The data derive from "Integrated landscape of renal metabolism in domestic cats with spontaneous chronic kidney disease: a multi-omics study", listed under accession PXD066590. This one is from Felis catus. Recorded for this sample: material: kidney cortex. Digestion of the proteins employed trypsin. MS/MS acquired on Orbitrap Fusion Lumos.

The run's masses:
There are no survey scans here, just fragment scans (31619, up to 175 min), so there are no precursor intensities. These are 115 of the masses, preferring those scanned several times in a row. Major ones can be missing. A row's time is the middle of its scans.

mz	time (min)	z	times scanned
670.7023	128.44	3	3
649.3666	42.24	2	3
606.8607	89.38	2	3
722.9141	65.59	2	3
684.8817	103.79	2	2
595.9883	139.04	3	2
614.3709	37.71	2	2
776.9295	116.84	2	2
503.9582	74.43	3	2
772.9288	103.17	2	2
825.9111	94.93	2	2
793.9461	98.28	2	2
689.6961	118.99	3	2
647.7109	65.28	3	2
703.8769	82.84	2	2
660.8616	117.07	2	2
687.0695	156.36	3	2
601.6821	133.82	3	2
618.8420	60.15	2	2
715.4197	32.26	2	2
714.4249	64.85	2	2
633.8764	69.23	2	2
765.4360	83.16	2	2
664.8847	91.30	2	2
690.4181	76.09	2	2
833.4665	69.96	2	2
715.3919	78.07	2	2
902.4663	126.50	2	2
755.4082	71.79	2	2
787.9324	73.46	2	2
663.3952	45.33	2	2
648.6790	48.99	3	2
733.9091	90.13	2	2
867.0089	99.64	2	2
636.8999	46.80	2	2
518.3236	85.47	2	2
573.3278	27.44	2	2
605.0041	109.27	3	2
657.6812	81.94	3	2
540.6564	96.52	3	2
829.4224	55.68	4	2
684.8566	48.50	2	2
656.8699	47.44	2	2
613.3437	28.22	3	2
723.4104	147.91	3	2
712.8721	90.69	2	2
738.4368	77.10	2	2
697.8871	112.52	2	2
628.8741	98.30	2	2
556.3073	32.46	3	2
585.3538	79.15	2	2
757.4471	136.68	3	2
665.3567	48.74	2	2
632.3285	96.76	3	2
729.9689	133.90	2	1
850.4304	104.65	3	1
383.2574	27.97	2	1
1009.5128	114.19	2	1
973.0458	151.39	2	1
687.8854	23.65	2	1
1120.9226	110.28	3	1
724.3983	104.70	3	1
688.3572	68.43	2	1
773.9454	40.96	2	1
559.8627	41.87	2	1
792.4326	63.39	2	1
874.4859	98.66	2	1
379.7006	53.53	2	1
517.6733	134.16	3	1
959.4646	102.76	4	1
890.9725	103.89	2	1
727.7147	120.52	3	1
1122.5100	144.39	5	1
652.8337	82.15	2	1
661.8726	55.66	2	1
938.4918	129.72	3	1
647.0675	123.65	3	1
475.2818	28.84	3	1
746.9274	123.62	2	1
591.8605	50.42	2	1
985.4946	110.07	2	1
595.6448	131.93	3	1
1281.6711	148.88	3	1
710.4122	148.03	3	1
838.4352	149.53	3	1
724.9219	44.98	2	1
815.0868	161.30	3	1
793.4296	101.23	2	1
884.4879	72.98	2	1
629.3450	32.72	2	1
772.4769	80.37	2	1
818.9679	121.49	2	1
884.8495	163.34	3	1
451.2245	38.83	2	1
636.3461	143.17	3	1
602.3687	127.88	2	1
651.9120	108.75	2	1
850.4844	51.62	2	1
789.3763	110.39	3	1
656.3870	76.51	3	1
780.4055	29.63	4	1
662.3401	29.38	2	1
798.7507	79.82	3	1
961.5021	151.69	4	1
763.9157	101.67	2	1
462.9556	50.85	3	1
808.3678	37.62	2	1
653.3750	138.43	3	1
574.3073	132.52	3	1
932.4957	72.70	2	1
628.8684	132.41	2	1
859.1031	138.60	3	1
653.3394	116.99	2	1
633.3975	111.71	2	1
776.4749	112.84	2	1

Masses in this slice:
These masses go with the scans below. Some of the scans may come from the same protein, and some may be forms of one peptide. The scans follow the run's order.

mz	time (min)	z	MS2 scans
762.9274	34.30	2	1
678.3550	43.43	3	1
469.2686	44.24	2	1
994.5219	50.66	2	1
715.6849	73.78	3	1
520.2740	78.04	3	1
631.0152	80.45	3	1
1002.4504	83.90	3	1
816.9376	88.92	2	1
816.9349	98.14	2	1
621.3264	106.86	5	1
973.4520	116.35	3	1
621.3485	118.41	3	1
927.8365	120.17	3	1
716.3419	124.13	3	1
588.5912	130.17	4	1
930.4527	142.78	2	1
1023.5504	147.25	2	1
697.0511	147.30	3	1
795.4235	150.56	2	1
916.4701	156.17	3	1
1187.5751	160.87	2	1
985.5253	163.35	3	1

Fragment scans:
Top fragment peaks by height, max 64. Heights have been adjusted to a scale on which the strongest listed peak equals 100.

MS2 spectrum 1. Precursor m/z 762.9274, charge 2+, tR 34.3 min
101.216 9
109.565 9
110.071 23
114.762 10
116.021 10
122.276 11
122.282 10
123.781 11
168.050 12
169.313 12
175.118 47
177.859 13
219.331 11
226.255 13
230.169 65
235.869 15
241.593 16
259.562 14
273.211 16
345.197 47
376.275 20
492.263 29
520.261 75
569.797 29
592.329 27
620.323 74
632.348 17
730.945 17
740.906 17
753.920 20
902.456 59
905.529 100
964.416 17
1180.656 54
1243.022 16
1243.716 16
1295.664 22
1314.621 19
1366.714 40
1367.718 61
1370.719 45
Possible sequences:
* [TMT6plex]-DFQPGQHVIVR (confidence 99%)
From: Vesicle-fusing ATPase (NSF, A0ABI7Y1H0)
Fragment assignments: {"y8": 905.529, "b7^2": 520.261, "b3": 620.323, "tag ion": 230.169, "b6": 902.456, "y10": 1180.656, "y1": 175.118, "b1": 345.197, "b2": 492.263, "b8^2": 569.797, "a3": 592.329, "imm. H": 110.071, "parent-H2O^2": 753.920, "int(PGQHVI)": 632.348}

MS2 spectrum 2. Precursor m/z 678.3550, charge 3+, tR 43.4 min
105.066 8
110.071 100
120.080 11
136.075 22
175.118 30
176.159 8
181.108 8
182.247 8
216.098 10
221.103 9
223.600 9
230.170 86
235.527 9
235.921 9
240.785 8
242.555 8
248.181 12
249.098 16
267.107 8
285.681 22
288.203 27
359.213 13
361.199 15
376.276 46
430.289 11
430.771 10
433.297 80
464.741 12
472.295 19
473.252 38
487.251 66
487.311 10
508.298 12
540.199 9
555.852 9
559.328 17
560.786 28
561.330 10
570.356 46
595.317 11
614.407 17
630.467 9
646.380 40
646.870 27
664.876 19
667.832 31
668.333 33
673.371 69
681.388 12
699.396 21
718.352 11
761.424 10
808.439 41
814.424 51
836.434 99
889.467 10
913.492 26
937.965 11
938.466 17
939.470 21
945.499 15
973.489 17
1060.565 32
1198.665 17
Possible sequences:
* [TMT6plex]-SLENYHFVDEHGK[TMT6plex] (confidence 99%)
From: ENTH domain-containing protein (CLINT1, A0ABI7WVI9)
Fragment assignments: {"imm. H": 110.071, "b5": 836.434, "tag ion": 230.170, "y2": 433.297, "b4": 673.371, "b6^2": 487.251, "y5": 814.424, "y3": 570.356, "y1": 376.276, "a5": 808.439, "b9^2+i": 668.333, "y7": 1060.565, "b9^2": 667.832, "b7^2": 560.786, "y6": 913.492, "imm. Y": 136.075, "y3^2": 285.681, "y4": 699.396, "b6": 973.489, "b3": 559.328, "int(EH-H2O)": 249.098, "a6": 945.499, "y4-H2O": 681.388, "imm. F": 120.080, "b2": 430.289, "int(EH)": 267.107}

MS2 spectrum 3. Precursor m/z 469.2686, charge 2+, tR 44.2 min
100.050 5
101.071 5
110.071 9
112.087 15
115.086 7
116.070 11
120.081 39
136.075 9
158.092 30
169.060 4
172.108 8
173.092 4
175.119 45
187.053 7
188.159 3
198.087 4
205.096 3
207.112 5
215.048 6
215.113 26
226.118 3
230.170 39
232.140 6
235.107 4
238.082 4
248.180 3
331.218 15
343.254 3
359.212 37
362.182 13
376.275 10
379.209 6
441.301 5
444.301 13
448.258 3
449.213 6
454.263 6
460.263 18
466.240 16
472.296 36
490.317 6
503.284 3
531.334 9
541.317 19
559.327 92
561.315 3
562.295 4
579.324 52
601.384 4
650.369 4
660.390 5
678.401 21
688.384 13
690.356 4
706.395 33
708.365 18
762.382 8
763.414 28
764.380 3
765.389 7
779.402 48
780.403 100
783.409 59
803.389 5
Possible sequences: unknown

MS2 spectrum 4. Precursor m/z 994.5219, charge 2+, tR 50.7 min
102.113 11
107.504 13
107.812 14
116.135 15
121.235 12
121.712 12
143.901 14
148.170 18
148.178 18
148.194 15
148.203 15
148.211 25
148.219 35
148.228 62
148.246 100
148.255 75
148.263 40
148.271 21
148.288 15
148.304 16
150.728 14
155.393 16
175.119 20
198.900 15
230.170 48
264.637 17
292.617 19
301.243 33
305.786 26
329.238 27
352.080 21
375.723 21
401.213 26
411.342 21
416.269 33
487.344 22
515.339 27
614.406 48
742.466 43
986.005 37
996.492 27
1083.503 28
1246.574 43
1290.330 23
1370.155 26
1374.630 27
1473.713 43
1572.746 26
Possible sequences:
* [TMT6plex]-VSVVQYSGPGQQQPER (confidence 99%)
From: VWFA domain-containing protein (COL6A1, A0ABI8AFY4)
Fragment assignments: {"tag ion": 230.170, "b4": 614.406, "y11": 1246.574, "b5": 742.466, "y13": 1473.713, "parent-NH3^2": 986.005, "a1": 301.243, "b2": 416.269, "y10": 1083.503, "y12": 1374.630, "b1": 329.238, "b3": 515.339, "y9": 996.492, "y14": 1572.746, "y3": 401.213, "a3": 487.344, "y1": 175.119}

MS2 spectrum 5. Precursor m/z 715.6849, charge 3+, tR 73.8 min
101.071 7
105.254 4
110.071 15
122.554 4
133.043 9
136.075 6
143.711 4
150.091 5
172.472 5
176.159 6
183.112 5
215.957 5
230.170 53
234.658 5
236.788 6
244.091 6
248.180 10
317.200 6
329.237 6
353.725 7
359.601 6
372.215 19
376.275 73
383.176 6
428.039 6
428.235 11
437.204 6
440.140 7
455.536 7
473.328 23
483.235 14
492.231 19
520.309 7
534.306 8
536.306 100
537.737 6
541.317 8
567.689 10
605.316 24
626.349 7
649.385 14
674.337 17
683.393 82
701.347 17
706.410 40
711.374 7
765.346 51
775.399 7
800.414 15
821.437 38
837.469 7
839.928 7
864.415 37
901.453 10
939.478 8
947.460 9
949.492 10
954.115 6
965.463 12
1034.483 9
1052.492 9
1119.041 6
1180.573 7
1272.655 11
Possible sequences:
* [TMT6plex]-M[Oxidation]DLC[Carbamidomethyl]VTSGSQDGLC[Carbamidomethyl]K[TMT6plex] (confidence 99%)
From: Aminotransferase class I/classII large domain-containing protein (AADAT, A0ABI7WUM6)
Fragment assignments: {"y2": 536.306, "y1": 376.275, "tag ion": 230.170, "b4": 765.346, "y4": 706.410, "y5": 821.437, "b5": 864.415, "b3": 605.316, "b2": 492.231, "b4-CH4SO": 701.347, "b5-CH4SO": 800.414, "y3": 649.385, "b6": 965.463, "b2-CH4SO": 428.235, "y6": 949.492, "imm. C(cam)": 133.043, "b7-H2O": 1034.483, "b7": 1052.492, "b3-CH4SO": 541.317, "imm. Q": 101.071, "y9": 1180.573, "int(QD)": 244.091}

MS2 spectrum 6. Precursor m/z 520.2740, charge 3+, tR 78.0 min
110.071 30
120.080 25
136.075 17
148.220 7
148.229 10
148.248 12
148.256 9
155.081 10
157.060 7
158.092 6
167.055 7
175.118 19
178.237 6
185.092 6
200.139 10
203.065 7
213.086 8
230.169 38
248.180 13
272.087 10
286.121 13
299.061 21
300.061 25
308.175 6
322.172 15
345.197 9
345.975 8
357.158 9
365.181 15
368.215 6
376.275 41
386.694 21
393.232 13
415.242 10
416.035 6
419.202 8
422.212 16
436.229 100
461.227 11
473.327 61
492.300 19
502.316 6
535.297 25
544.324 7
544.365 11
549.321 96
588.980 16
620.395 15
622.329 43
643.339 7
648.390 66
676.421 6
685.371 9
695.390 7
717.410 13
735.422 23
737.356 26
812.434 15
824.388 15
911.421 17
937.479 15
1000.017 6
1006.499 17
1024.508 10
Possible sequences:
* [TMT6plex]-YVGVSSDSVGGFR (confidence 99%)
From: ENTH domain-containing protein (CLINT1, A0ABI7WVI9)
Fragment assignments: {"y4": 436.229, "b3": 549.321, "b4": 648.390, "y6": 622.329, "tag ion": 230.169, "y7": 737.356, "imm. F": 120.080, "y5": 535.297, "b5": 735.422, "y1": 175.118, "b2": 492.300, "b8-H2O": 1006.499, "imm. Y": 136.075, "y9": 911.421, "b7": 937.479, "a4": 620.395, "y8": 824.388, "b5-H2O": 717.410, "b1": 393.232, "b8": 1024.508, "y4-NH3": 419.202, "int(SD)": 203.065, "y1-NH3": 158.092}

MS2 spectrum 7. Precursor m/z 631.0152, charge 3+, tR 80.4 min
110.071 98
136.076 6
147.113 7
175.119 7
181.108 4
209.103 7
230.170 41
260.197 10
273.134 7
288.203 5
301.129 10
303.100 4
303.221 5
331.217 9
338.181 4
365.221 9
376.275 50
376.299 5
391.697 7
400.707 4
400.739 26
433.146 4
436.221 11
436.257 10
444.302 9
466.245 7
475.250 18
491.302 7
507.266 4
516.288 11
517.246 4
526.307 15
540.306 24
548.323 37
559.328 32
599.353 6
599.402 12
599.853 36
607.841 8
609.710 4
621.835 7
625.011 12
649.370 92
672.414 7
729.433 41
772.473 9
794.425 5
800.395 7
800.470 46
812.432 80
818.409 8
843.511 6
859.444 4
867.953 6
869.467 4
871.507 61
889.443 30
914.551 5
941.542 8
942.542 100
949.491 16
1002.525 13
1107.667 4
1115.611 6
Possible sequences:
* [TMT6plex]-TIDLGAAAHYTGDK[TMT6plex] (confidence 99%)
From: ENTH domain-containing protein (CLINT1, A0ABI7WVI9)
Fragment assignments: {"b8": 942.542, "imm. H": 110.071, "y4": 649.370, "y5": 812.432, "b7": 871.507, "y1": 376.275, "b6": 800.470, "b5": 729.433, "tag ion": 230.170, "y3": 548.323, "b3": 559.328, "b9^2": 540.306, "y6^2": 475.250, "y6": 949.491, "y7-H2O": 1002.525, "parent-H2O^3": 625.011, "int(HY)": 301.129, "b1": 331.217, "b2": 444.302, "a6": 772.473, "b10^2": 621.835, "y2": 491.302, "y6-H2O^2": 466.245, "int(AH)": 209.103, "int(HY-CO)": 273.134, "b4": 672.414, "a7": 843.511, "imm. Y": 136.076, "y5-H2O": 794.425, "a1": 303.221, "a8": 914.551, "int(AH-CO)": 181.108}

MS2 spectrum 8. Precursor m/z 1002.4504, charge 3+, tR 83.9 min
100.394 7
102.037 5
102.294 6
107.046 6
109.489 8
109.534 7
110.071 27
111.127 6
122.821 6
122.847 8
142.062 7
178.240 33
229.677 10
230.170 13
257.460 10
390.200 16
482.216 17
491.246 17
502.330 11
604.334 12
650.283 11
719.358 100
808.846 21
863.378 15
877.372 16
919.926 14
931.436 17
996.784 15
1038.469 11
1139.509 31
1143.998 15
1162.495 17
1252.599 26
Possible sequences:
* [TMT6plex]-C[Carbamidomethyl]TLDPDAC[Carbamidomethyl]HTTDHLTEQAVEFC[Carbamidomethyl]R (confidence 99%)
From: Long-chain-fatty-acid--CoA ligase ACSBG1 (ACSBG1, A0ABI7Z3X1)
Fragment assignments: {"b4": 719.358, "y9": 1139.509, "imm. H": 110.071, "y10": 1252.599, "b12^2": 808.846, "b8": 1162.495, "b2": 491.246, "y3": 482.216, "b6": 931.436, "b1": 390.200, "b13^2": 877.372, "parent-NH3^3": 996.784, "y19^2": 1143.998, "tag ion": 230.170, "b3": 604.334, "y8": 1038.469, "b9^2": 650.283}

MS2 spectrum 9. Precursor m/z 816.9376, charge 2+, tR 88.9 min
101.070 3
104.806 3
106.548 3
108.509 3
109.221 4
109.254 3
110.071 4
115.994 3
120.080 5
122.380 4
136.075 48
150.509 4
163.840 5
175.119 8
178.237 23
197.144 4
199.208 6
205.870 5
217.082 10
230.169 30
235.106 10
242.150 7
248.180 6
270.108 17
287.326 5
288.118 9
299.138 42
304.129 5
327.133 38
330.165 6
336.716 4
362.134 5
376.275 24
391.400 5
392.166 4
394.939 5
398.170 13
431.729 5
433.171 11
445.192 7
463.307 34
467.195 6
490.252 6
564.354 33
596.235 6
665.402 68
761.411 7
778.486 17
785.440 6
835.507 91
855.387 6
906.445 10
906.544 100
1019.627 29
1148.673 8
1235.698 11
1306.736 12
Possible sequences:
* YYASEIAGLTTSK[TMT6plex] (confidence 99%)
From: Short/branched chain specific acyl-CoA dehydrogenase, mitochondrial (ACADSB, A0ABI7X857)
Fragment assignments: {"y7": 906.544, "y6": 835.507, "y4": 665.402, "imm. Y": 136.075, "a2": 299.138, "b2": 327.133, "y2": 463.307, "y3": 564.354, "tag ion": 230.169, "y8": 1019.627, "y1": 376.275, "y5": 778.486, "int(ASE-H2O)": 270.108, "b3": 398.170, "y11": 1306.736, "y10": 1235.698, "int(YA)": 235.106, "int(SE)": 217.082, "int(ASE)": 288.118, "y9": 1148.673, "int(IAG)": 242.150, "b4-H2O": 467.195, "b8": 855.387, "b5-H2O": 596.235, "int(SEI)": 330.165}

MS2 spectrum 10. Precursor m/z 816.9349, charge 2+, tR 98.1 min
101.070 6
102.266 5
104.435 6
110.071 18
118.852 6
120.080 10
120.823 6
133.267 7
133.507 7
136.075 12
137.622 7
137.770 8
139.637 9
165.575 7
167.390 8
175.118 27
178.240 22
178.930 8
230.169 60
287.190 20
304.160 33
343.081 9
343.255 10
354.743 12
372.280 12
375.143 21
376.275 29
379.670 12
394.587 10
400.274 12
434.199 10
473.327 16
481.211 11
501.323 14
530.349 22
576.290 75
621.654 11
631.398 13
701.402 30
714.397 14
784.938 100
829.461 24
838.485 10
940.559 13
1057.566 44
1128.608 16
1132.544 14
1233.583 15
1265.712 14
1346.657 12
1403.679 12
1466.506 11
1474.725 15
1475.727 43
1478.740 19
Possible sequences:
* [TMT6plex]-GITAEQLDALGC[Carbamidomethyl]R (confidence 99%)
From: Queuine tRNA-ribosyltransferase catalytic subunit 1 (QTRT1, A0ABI8ALF0)
Fragment assignments: {"y5": 576.290, "tag ion": 230.169, "b8": 1057.566, "b5": 701.402, "y1": 175.118, "b6": 829.461, "y3-NH3": 375.143, "b1": 287.190, "a3": 473.327, "b9": 1128.608, "y11": 1233.583, "y10": 1132.544, "b3": 501.323, "a2": 372.280, "y12": 1346.657, "b2": 400.274, "imm. Q": 101.070}

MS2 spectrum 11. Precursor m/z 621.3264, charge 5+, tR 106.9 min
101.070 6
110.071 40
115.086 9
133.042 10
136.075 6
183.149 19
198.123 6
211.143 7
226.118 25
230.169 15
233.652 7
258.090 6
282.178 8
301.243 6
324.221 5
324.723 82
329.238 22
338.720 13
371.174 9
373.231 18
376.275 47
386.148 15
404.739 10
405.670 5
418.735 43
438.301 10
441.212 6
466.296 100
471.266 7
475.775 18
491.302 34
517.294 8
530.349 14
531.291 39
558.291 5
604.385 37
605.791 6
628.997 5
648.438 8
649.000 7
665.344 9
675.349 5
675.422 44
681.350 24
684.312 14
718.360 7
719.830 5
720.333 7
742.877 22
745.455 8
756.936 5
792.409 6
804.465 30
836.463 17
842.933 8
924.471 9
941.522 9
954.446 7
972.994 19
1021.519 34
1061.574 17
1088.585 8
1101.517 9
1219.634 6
Possible sequences:
* [TMT6plex]-VHPIC[Carbamidomethyl]PQPPYTVHQMFHEALDK[TMT6plex] (confidence 99%)
From: Long-chain-fatty-acid--CoA ligase ACSBG1 (ACSBG1, A0ABI7Z3X1)
Fragment assignments: {"b2": 466.296, "y1": 376.275, "y4": 675.422, "b5^2": 418.735, "imm. H": 110.071, "b7^2": 531.291, "y3": 604.385, "y2": 491.302, "y15^2": 1021.519, "y5": 804.465, "int(PQ)": 226.118, "y15^3": 681.350, "b1": 329.238, "y10^2": 742.877, "int(PI-CO)": 183.149, "y14^2": 972.994, "b7": 1061.574, "b5": 836.463, "tag ion": 230.169, "int(C[Carbamidomethyl]PQ)": 386.148, "b4^2": 338.720, "a2": 438.301, "imm. C(cam)": 133.042, "int(PIC[Carbamidomethyl])": 371.174, "y6": 941.522, "y9-H2O^2": 665.344, "y13^2": 924.471, "y7": 1088.585, "y12^2": 842.933, "b3^2": 282.178, "b2^2": 233.652, "int(PI)": 211.143, "y14^3": 649.000, "y6^2": 471.266, "y11^2": 792.409, "a1": 301.243, "y8": 1219.634, "imm. Q": 101.070, "int(PQ-CO)": 198.123, "int(C[Carbamidomethyl]P)": 258.090, "imm. Y": 136.075, "int(PPYTV)": 558.291}

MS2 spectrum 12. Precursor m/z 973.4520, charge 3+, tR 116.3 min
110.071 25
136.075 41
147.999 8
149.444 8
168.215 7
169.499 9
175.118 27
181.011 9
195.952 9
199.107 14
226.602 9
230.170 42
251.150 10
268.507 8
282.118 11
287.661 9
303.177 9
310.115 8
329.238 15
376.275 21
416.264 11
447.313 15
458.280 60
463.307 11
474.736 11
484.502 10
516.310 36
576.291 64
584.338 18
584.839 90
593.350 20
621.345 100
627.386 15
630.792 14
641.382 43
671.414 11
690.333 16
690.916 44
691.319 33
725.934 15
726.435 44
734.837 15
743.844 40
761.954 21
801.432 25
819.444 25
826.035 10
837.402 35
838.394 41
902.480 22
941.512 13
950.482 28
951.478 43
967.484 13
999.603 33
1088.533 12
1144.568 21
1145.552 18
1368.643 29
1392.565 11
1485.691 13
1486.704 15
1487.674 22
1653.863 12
Possible sequences: no peptide assigned

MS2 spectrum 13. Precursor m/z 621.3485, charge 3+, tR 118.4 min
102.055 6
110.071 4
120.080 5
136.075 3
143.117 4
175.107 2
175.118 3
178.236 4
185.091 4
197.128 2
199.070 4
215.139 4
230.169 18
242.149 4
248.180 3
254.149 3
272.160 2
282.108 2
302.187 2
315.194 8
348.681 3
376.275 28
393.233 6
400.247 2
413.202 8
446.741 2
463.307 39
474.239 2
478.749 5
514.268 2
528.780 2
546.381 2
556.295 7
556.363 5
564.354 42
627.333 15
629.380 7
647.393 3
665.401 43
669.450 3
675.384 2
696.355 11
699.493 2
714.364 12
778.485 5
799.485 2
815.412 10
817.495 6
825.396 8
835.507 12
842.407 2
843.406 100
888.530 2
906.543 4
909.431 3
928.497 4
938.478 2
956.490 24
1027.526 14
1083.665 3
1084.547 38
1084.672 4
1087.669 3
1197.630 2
Against scan 9, this peptide measures about 229.16 Da heavier. The peaks in common include scan 9's y1, y2, y3, y4, y5, y6 and y7. Shifted by that mass: scan 9's b2 to 556.295, b3 to 627.333, b8 to 1084.547.
Possible sequences:
* [TMT6plex]-YYASEIAGLTTSK[TMT6plex] (confidence 99%)
From: Short/branched chain specific acyl-CoA dehydrogenase, mitochondrial (ACADSB, A0ABI7X857)
Fragment assignments: {"b5": 843.406, "y4": 665.401, "y3": 564.354, "y2": 463.307, "b8": 1084.547, "y1": 376.275, "b6": 956.490, "tag ion": 230.169, "b3": 627.333, "b7": 1027.526, "y6": 835.507, "b4": 714.364, "b4-H2O": 696.355, "a5": 815.412, "b5-H2O": 825.396, "b2": 556.295, "y6-H2O": 817.495, "b1": 393.233, "imm. E": 102.055, "y5": 778.485, "y7": 906.543, "a6": 928.497, "int(IAG)": 242.149, "int(LT)": 215.139, "imm. Y": 136.075, "y4-H2O": 647.393, "int(GLT-H2O)": 254.149, "int(GLT)": 272.160, "b9": 1197.630, "y7-H2O": 888.530, "b6-H2O": 938.478, "int(LT-H2O)": 197.128}

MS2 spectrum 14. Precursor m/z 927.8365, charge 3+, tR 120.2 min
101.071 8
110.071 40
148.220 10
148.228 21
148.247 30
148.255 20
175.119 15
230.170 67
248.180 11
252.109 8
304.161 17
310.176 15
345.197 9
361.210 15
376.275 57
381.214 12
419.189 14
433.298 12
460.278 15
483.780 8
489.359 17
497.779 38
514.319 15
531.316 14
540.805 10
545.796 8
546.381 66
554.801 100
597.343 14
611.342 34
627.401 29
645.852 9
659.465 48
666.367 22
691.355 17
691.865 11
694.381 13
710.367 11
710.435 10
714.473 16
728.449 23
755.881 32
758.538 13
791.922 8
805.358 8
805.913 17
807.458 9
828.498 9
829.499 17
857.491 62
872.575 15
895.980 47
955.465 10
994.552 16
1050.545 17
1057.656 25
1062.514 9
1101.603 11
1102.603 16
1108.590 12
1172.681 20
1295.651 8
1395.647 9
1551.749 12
Possible sequences:
* [TMT6plex]-NGLLTEHNIC[Carbamidomethyl]EVN[Deamidated]GQNVIGLK[TMT6plex] (confidence 99%)
From: PDZ domain-containing protein (SDCBP, A0ABI7WBG1)
Fragment assignments: {"b8^2": 554.801, "tag ion": 230.170, "y3": 546.381, "b6": 857.491, "y1": 376.275, "y4": 659.465, "imm. H": 110.071, "b7^2": 497.779, "b9^2": 611.342, "b11^2": 755.881, "b4": 627.401, "y8": 1057.656, "b5": 728.449, "y9": 1172.681, "a6": 829.499, "y2": 489.359, "b10^2": 691.355, "b7": 994.552, "y6": 872.575, "b3": 514.319, "y5": 758.538, "b8": 1108.590, "b15^2": 955.465, "b5-H2O": 710.435, "int(HN)": 252.109, "imm. Q": 101.071, "b8-H2O^2": 545.796}

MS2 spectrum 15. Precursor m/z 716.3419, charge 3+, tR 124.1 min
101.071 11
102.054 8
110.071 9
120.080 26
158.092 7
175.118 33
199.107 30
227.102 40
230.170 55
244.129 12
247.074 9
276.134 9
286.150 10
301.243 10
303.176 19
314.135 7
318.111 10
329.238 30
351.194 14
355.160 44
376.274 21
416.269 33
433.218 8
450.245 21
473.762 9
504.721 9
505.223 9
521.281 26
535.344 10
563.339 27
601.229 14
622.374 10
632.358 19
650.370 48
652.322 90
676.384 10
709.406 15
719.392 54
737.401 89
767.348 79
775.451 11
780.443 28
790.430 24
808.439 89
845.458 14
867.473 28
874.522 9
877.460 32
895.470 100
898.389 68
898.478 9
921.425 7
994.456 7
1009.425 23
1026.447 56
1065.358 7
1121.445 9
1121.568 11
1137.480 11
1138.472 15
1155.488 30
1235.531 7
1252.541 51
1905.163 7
Possible sequences:
* [TMT6plex]-VSFSSASPEQMDMAFQR (confidence 99%)
From: Aminotransferase class I/classII large domain-containing protein (AADAT, A0ABI7WUM6)
Fragment assignments: {"b7": 895.470, "y5": 652.322, "b6": 808.439, "b5": 737.401, "y6": 767.348, "y7": 898.389, "y8": 1026.447, "tag ion": 230.170, "b5-H2O": 719.392, "y10": 1252.541, "b4": 650.370, "int(PEQ)": 355.160, "int(PE)": 227.102, "b2": 416.269, "y1": 175.118, "b7-H2O": 877.460, "b1": 329.238, "int(PE-CO)": 199.107, "y9": 1155.488, "a6": 780.443, "a7": 867.473, "b3": 563.339, "y4": 521.281, "imm. F": 120.080, "b6-H2O": 790.430, "y8-NH3": 1009.425, "y3": 450.245, "y2": 303.176, "b4-H2O": 632.358, "y9-NH3": 1138.472, "a5": 709.406, "int(PEQMD)": 601.229, "y9-H2O": 1137.480, "imm. Q": 101.071, "b9": 1121.568, "a3": 535.344, "a4": 622.374, "y2-NH3": 286.150, "int(DMA)": 318.111, "a1": 301.243, "y8-H2O^2+i": 505.223, "int(FQ)": 276.134, "int(MD)": 247.074, "y8-H2O^2": 504.721, "y3-NH3": 433.218, "imm. E": 102.054, "y1-NH3": 158.092, "int(SPE)": 314.135}

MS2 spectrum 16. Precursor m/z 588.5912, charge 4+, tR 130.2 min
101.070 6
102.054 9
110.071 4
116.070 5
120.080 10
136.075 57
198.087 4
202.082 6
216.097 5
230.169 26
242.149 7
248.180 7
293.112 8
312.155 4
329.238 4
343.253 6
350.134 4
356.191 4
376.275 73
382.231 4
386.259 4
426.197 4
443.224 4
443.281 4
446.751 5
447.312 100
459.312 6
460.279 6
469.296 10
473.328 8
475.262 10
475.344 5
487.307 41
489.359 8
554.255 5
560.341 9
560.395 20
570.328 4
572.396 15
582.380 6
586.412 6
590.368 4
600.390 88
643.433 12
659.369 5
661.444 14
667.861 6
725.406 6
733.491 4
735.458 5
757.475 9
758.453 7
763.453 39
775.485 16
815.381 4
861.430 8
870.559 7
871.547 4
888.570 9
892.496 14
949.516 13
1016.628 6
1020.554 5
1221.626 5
Possible sequences:
* [TMT6plex]-VGTIYEGASNIQLNTIAK[TMT6plex] isolated at M+1 (confidence 99%)
From: Short/branched chain specific acyl-CoA dehydrogenase, mitochondrial (ACADSB, A0ABI7X857)
Fragment assignments: {"y2": 447.312, "b4": 600.390, "y1": 376.275, "imm. Y": 136.075, "b3": 487.307, "b5": 763.453, "tag ion": 230.169, "y3": 560.395, "y5": 775.485, "a4": 572.396, "y4": 661.444, "b6": 892.496, "b7": 949.516, "y4-H2O": 643.433, "b3-H2O": 469.296, "y5-H2O": 757.475, "imm. E": 102.054, "y6": 888.570, "int(YE)": 293.112, "int(IQ)": 242.149, "y5-NH3": 758.453, "y6-H2O": 870.559, "a3": 459.312, "b4-H2O": 582.380, "int(SN)": 202.082, "y7": 1016.628, "imm. Q": 101.070, "b8": 1020.554, "b10": 1221.626, "a5": 735.458, "int(NT)": 216.097, "int(SNIQ)": 443.224, "y6-NH3": 871.547, "int(NIQ)": 356.191, "b1": 329.238, "b2": 386.259, "int(YEG)": 350.134, "int(NT-H2O)": 198.087}

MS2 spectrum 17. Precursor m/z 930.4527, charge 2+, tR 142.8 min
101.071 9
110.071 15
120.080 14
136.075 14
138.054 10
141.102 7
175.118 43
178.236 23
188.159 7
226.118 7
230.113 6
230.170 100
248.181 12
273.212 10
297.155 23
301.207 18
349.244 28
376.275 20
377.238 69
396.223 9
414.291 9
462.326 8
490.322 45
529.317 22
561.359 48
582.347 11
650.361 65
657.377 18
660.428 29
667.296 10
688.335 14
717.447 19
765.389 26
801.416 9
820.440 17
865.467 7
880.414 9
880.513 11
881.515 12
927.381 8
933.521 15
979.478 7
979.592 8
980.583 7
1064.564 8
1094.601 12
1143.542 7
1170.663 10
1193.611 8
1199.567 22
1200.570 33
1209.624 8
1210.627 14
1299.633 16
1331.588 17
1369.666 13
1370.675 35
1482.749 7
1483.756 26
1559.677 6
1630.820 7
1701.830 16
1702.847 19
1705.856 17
Possible sequences:
* [TMT6plex]-ALDQYLMEFNAC[Carbamidomethyl]R (confidence 99%)
From: MACPF domain-containing protein (C8A, A0ABI8A625)
Fragment assignments: {"tag ion": 230.170, "y1": 175.118, "b3": 529.317, "b4": 657.377, "b1": 301.207, "b5": 820.440, "y10": 1331.588, "b6": 933.521, "imm. Y": 136.075, "imm. F": 120.080, "a1": 273.212, "y5": 667.296, "imm. Q": 101.071, "b2": 414.291, "b7": 1064.564, "b8": 1193.611, "y7": 927.381}
Probable second peptide in the scan: [TMT6plex]-FIAVGYVDDTQFVR, charge 2, m/z 930.00; its peaks: b2 490.322, b3 561.359, y5 650.361, b4 660.428, b5 717.447, y6 765.389, y7 880.414, b6 880.513, y8 979.478, b8 1094.601, y10 1199.567, y12 1369.666, y13 1482.749

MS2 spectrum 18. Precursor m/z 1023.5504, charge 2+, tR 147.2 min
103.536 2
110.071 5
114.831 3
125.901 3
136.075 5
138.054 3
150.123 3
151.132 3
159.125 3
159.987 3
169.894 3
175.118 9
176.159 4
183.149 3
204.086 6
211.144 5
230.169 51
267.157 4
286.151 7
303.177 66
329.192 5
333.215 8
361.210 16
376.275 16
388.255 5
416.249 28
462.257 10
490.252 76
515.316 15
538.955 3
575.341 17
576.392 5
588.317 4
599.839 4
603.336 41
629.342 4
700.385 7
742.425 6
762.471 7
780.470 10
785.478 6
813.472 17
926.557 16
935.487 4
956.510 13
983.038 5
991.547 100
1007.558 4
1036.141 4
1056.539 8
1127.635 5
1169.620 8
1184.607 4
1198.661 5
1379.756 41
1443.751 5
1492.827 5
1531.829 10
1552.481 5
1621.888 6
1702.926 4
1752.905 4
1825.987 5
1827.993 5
Possible sequences:
* [TMT6plex]-MELPIISNAM[Oxidation]LIGDQR (confidence 99%)
From: Long-chain-fatty-acid--CoA ligase ACSBG1 (ACSBG1, A0ABI7Z3X1)
Fragment assignments: {"parent-CH4SO^2": 991.547, "b2": 490.252, "y2": 303.177, "tag ion": 230.169, "b3": 603.336, "y13-CH4SO": 1379.756, "b5": 813.472, "a3": 575.341, "b1": 361.210, "b6": 926.557, "a2": 462.257, "y1": 175.118, "a1": 333.215, "y10-CH4SO": 1056.539, "y11-CH4SO": 1169.620, "b4": 700.385, "y2-NH3": 286.151, "a5": 785.478, "y15-CH4SO": 1621.888, "y13": 1443.751, "b9": 1198.661, "int(LP)": 211.144, "b8": 1127.635, "int(LP-CO)": 183.149}

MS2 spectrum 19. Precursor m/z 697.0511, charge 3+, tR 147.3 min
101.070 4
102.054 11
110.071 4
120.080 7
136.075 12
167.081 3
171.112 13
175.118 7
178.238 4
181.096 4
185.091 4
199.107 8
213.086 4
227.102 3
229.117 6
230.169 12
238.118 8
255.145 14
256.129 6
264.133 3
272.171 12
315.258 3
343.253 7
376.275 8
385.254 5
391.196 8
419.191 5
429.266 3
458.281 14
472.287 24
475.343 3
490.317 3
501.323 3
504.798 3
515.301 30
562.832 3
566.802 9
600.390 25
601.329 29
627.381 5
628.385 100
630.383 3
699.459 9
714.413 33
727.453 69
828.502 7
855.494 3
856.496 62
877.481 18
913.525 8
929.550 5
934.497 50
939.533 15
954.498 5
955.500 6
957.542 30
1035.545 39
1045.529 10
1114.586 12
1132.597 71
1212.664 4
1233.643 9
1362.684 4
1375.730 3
Possible sequences:
* [TMT6plex]-LDGLVETPTGYIESLPR (confidence 99%)
From: Nucleosome assembly protein 1 like 1 (NAP1L1, A0ABI7WVD6)
Fragment assignments: {"b4": 628.385, "y10": 1132.597, "b5": 727.453, "b6": 856.496, "y8": 934.497, "y9": 1035.545, "y6": 714.413, "b7": 957.542, "b3": 515.301, "y5": 601.329, "a4": 600.390, "y4": 472.287, "y7": 877.481, "b7-H2O": 939.533, "b2": 458.281, "y2-NH3": 255.145, "int(GL)": 171.112, "y10-H2O": 1114.586, "imm. Y": 136.075, "tag ion": 230.169, "y2": 272.171, "imm. E": 102.054, "a5": 699.459, "y10^2": 566.802, "y11": 1233.643, "int(TP)": 199.107, "int(PTG-H2O)": 238.118, "y1": 175.118, "b1": 343.253, "a6": 828.502, "int(VE)": 229.117, "int(PTG)": 256.129, "int(PTGY)": 419.191, "a7": 929.550, "y3": 385.254, "y12": 1362.684, "int(TP-H2O)": 181.096, "b10": 1212.664, "a1": 315.258, "b11": 1375.730}

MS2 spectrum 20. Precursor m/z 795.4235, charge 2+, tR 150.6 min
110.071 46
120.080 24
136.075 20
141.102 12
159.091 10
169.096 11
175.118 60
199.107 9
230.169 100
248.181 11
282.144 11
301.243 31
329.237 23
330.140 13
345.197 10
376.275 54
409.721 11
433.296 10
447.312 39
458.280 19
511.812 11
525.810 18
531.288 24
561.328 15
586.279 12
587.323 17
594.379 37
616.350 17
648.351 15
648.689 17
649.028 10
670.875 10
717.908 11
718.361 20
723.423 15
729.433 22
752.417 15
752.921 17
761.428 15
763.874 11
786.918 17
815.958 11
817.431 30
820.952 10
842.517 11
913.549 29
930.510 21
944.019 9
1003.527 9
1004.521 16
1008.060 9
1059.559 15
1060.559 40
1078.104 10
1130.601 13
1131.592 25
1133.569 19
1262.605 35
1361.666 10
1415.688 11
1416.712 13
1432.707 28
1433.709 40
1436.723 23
Possible sequences:
* [TMT6plex]-VEEMVLEAIGDR (confidence 99%)
From: Paralemmin 3 (PALM3, A0ABI8ASW0)
Fragment assignments: {"tag ion": 230.169, "y1": 175.118, "a1": 301.243, "b5": 817.431, "y5": 531.288, "b1": 329.237, "b6": 930.510, "b4": 718.361, "b2": 458.280, "parent-NH3^2": 786.918, "b3": 587.323, "b7": 1059.559, "b8": 1130.601, "y3-NH3": 330.140, "y9": 1003.527}

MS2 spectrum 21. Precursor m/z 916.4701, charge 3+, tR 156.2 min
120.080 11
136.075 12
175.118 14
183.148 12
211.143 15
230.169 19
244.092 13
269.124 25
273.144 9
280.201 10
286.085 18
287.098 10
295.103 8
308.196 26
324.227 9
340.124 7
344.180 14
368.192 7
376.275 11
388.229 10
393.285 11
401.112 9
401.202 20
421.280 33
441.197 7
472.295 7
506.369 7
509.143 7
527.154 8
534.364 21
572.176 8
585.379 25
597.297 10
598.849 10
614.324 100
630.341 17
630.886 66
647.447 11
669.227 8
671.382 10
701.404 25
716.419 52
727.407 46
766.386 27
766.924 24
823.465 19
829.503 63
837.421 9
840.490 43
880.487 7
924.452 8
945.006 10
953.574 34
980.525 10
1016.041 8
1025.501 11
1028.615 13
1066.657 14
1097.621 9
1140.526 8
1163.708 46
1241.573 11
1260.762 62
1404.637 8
Possible sequences:
* [TMT6plex]-EILMIPGNVFYTDTSAPSPYFR (confidence 99%)
From: Aminotransferase class I/classII large domain-containing protein (AADAT, A0ABI7WUM6)
Fragment assignments: {"b5": 829.503, "b4": 716.419, "y6": 766.386, "int(PGN)": 269.124, "b3": 585.379, "tag ion": 230.169, "y1": 175.118, "imm. Y": 136.075, "y9": 1025.501, "y11": 1241.573, "imm. F": 120.080, "y7": 837.421, "b8": 1097.621, "y12": 1404.637, "y10": 1140.526, "y8": 924.452, "int(PGNV)": 368.192, "b2": 472.295}

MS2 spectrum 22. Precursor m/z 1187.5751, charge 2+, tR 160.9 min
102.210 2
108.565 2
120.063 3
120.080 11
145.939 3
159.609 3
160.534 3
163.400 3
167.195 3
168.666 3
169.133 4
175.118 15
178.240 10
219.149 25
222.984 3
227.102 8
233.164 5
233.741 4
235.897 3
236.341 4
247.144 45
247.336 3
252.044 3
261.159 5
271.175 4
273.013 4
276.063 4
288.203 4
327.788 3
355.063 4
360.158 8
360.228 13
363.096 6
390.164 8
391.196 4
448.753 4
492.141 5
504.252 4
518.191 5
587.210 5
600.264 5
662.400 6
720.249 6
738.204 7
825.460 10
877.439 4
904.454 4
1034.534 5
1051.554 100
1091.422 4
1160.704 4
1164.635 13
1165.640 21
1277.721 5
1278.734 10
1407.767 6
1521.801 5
Possible sequences: none found

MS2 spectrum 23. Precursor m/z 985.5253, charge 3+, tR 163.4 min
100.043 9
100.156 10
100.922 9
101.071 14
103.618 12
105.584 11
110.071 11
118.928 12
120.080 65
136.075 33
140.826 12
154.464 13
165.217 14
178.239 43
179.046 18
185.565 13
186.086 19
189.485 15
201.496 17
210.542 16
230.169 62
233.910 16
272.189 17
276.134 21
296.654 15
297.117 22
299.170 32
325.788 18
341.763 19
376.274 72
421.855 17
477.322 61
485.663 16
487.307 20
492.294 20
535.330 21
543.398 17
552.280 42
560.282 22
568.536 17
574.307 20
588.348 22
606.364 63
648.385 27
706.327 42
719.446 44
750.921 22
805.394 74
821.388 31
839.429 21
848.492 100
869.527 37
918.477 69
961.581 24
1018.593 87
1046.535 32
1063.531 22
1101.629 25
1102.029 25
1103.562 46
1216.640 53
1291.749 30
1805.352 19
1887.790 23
Possible sequences:
* [TMT6plex]-MEESVIQGLFQQGLM[Oxidation]GIEIETK[TMT6plex] (confidence 99%)
From: Short/branched chain specific acyl-CoA dehydrogenase, mitochondrial (ACADSB, A0ABI7X857)
Fragment assignments: {"y5": 848.492, "y7": 1018.593, "b5": 805.394, "y1": 376.274, "b6": 918.477, "imm. F": 120.080, "y3": 606.364, "tag ion": 230.169, "y2": 477.322, "b9": 1216.640, "b8": 1103.562, "y4": 719.446, "b4": 706.327, "b7": 1046.535, "int(IQG)": 299.170, "y8-CH4SO": 1101.629, "y6": 961.581, "y3-H2O": 588.348, "int(FQ)": 276.134, "int(QG)": 186.086, "imm. Q": 101.071}

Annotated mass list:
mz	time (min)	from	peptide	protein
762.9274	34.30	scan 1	[TMT6plex]-DFQPGQHVIVR	NSF
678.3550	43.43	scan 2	[TMT6plex]-SLENYHFVDEHGK[TMT6plex]	CLINT1
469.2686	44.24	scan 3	unknown	-
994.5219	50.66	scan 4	[TMT6plex]-VSVVQYSGPGQQQPER	COL6A1
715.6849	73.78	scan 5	[TMT6plex]-M[Oxidation]DLC[Carbamidomethyl]VTSGSQDGLC[Carbamidomethyl]K[TMT6plex]	AADAT
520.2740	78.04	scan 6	[TMT6plex]-YVGVSSDSVGGFR	CLINT1
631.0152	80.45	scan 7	[TMT6plex]-TIDLGAAAHYTGDK[TMT6plex]	CLINT1
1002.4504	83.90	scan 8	[TMT6plex]-C[Carbamidomethyl]TLDPDAC[Carbamidomethyl]HTTDHLTEQAVEFC[Carbamidomethyl]R	ACSBG1
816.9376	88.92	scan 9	YYASEIAGLTTSK[TMT6plex]	ACADSB
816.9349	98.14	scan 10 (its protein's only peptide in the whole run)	[TMT6plex]-GITAEQLDALGC[Carbamidomethyl]R	QTRT1 (rests on one peptide)
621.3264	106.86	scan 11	[TMT6plex]-VHPIC[Carbamidomethyl]PQPPYTVHQMFHEALDK[TMT6plex]	ACSBG1
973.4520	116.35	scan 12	unknown	-
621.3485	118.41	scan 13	[TMT6plex]-YYASEIAGLTTSK[TMT6plex]	ACADSB
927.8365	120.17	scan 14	[TMT6plex]-NGLLTEHNIC[Carbamidomethyl]EVN[Deamidated]GQNVIGLK[TMT6plex]	SDCBP
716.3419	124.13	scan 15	[TMT6plex]-VSFSSASPEQMDMAFQR	AADAT
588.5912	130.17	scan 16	[TMT6plex]-VGTIYEGASNIQLNTIAK[TMT6plex] isolated at M+1	ACADSB
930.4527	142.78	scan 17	[TMT6plex]-ALDQYLMEFNAC[Carbamidomethyl]R	C8A
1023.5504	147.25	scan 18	[TMT6plex]-MELPIISNAM[Oxidation]LIGDQR	ACSBG1
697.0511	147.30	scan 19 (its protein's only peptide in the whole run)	[TMT6plex]-LDGLVETPTGYIESLPR	NAP1L1 (rests on one peptide)
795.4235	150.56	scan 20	[TMT6plex]-VEEMVLEAIGDR	PALM3
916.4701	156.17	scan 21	[TMT6plex]-EILMIPGNVFYTDTSAPSPYFR	AADAT
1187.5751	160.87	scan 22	unknown	-
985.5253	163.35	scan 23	[TMT6plex]-MEESVIQGLFQQGLM[Oxidation]GIEIETK[TMT6plex]	ACADSB

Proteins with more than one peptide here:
- Scans 2, 6 and 7: 3 peptides of ENTH domain-containing protein (CLINT1, A0ABI7WVI9). These scans cover residues 110-122, 159-171 and 284-297 of its 643 residues.
- Scans 5, 15 and 21: 3 peptides of Aminotransferase class I/classII large domain-containing protein (AADAT, A0ABI7WUM6). These scans cover residues 109-123 and 378-416 of its 425 residues.
- Scans 8, 11 and 18: 3 peptides of Long-chain-fatty-acid--CoA ligase ACSBG1 (ACSBG1, A0ABI7Z3X1). These scans cover residues 162-183, 657-672 and 683-705 of its 792 residues.
- Scans 9, 13, 16 and 23: 3 peptides of Short/branched chain specific acyl-CoA dehydrogenase, mitochondrial (ACADSB, A0ABI7X857). These scans cover residues 125-146, 408-420 and 445-462 of its 468 residues.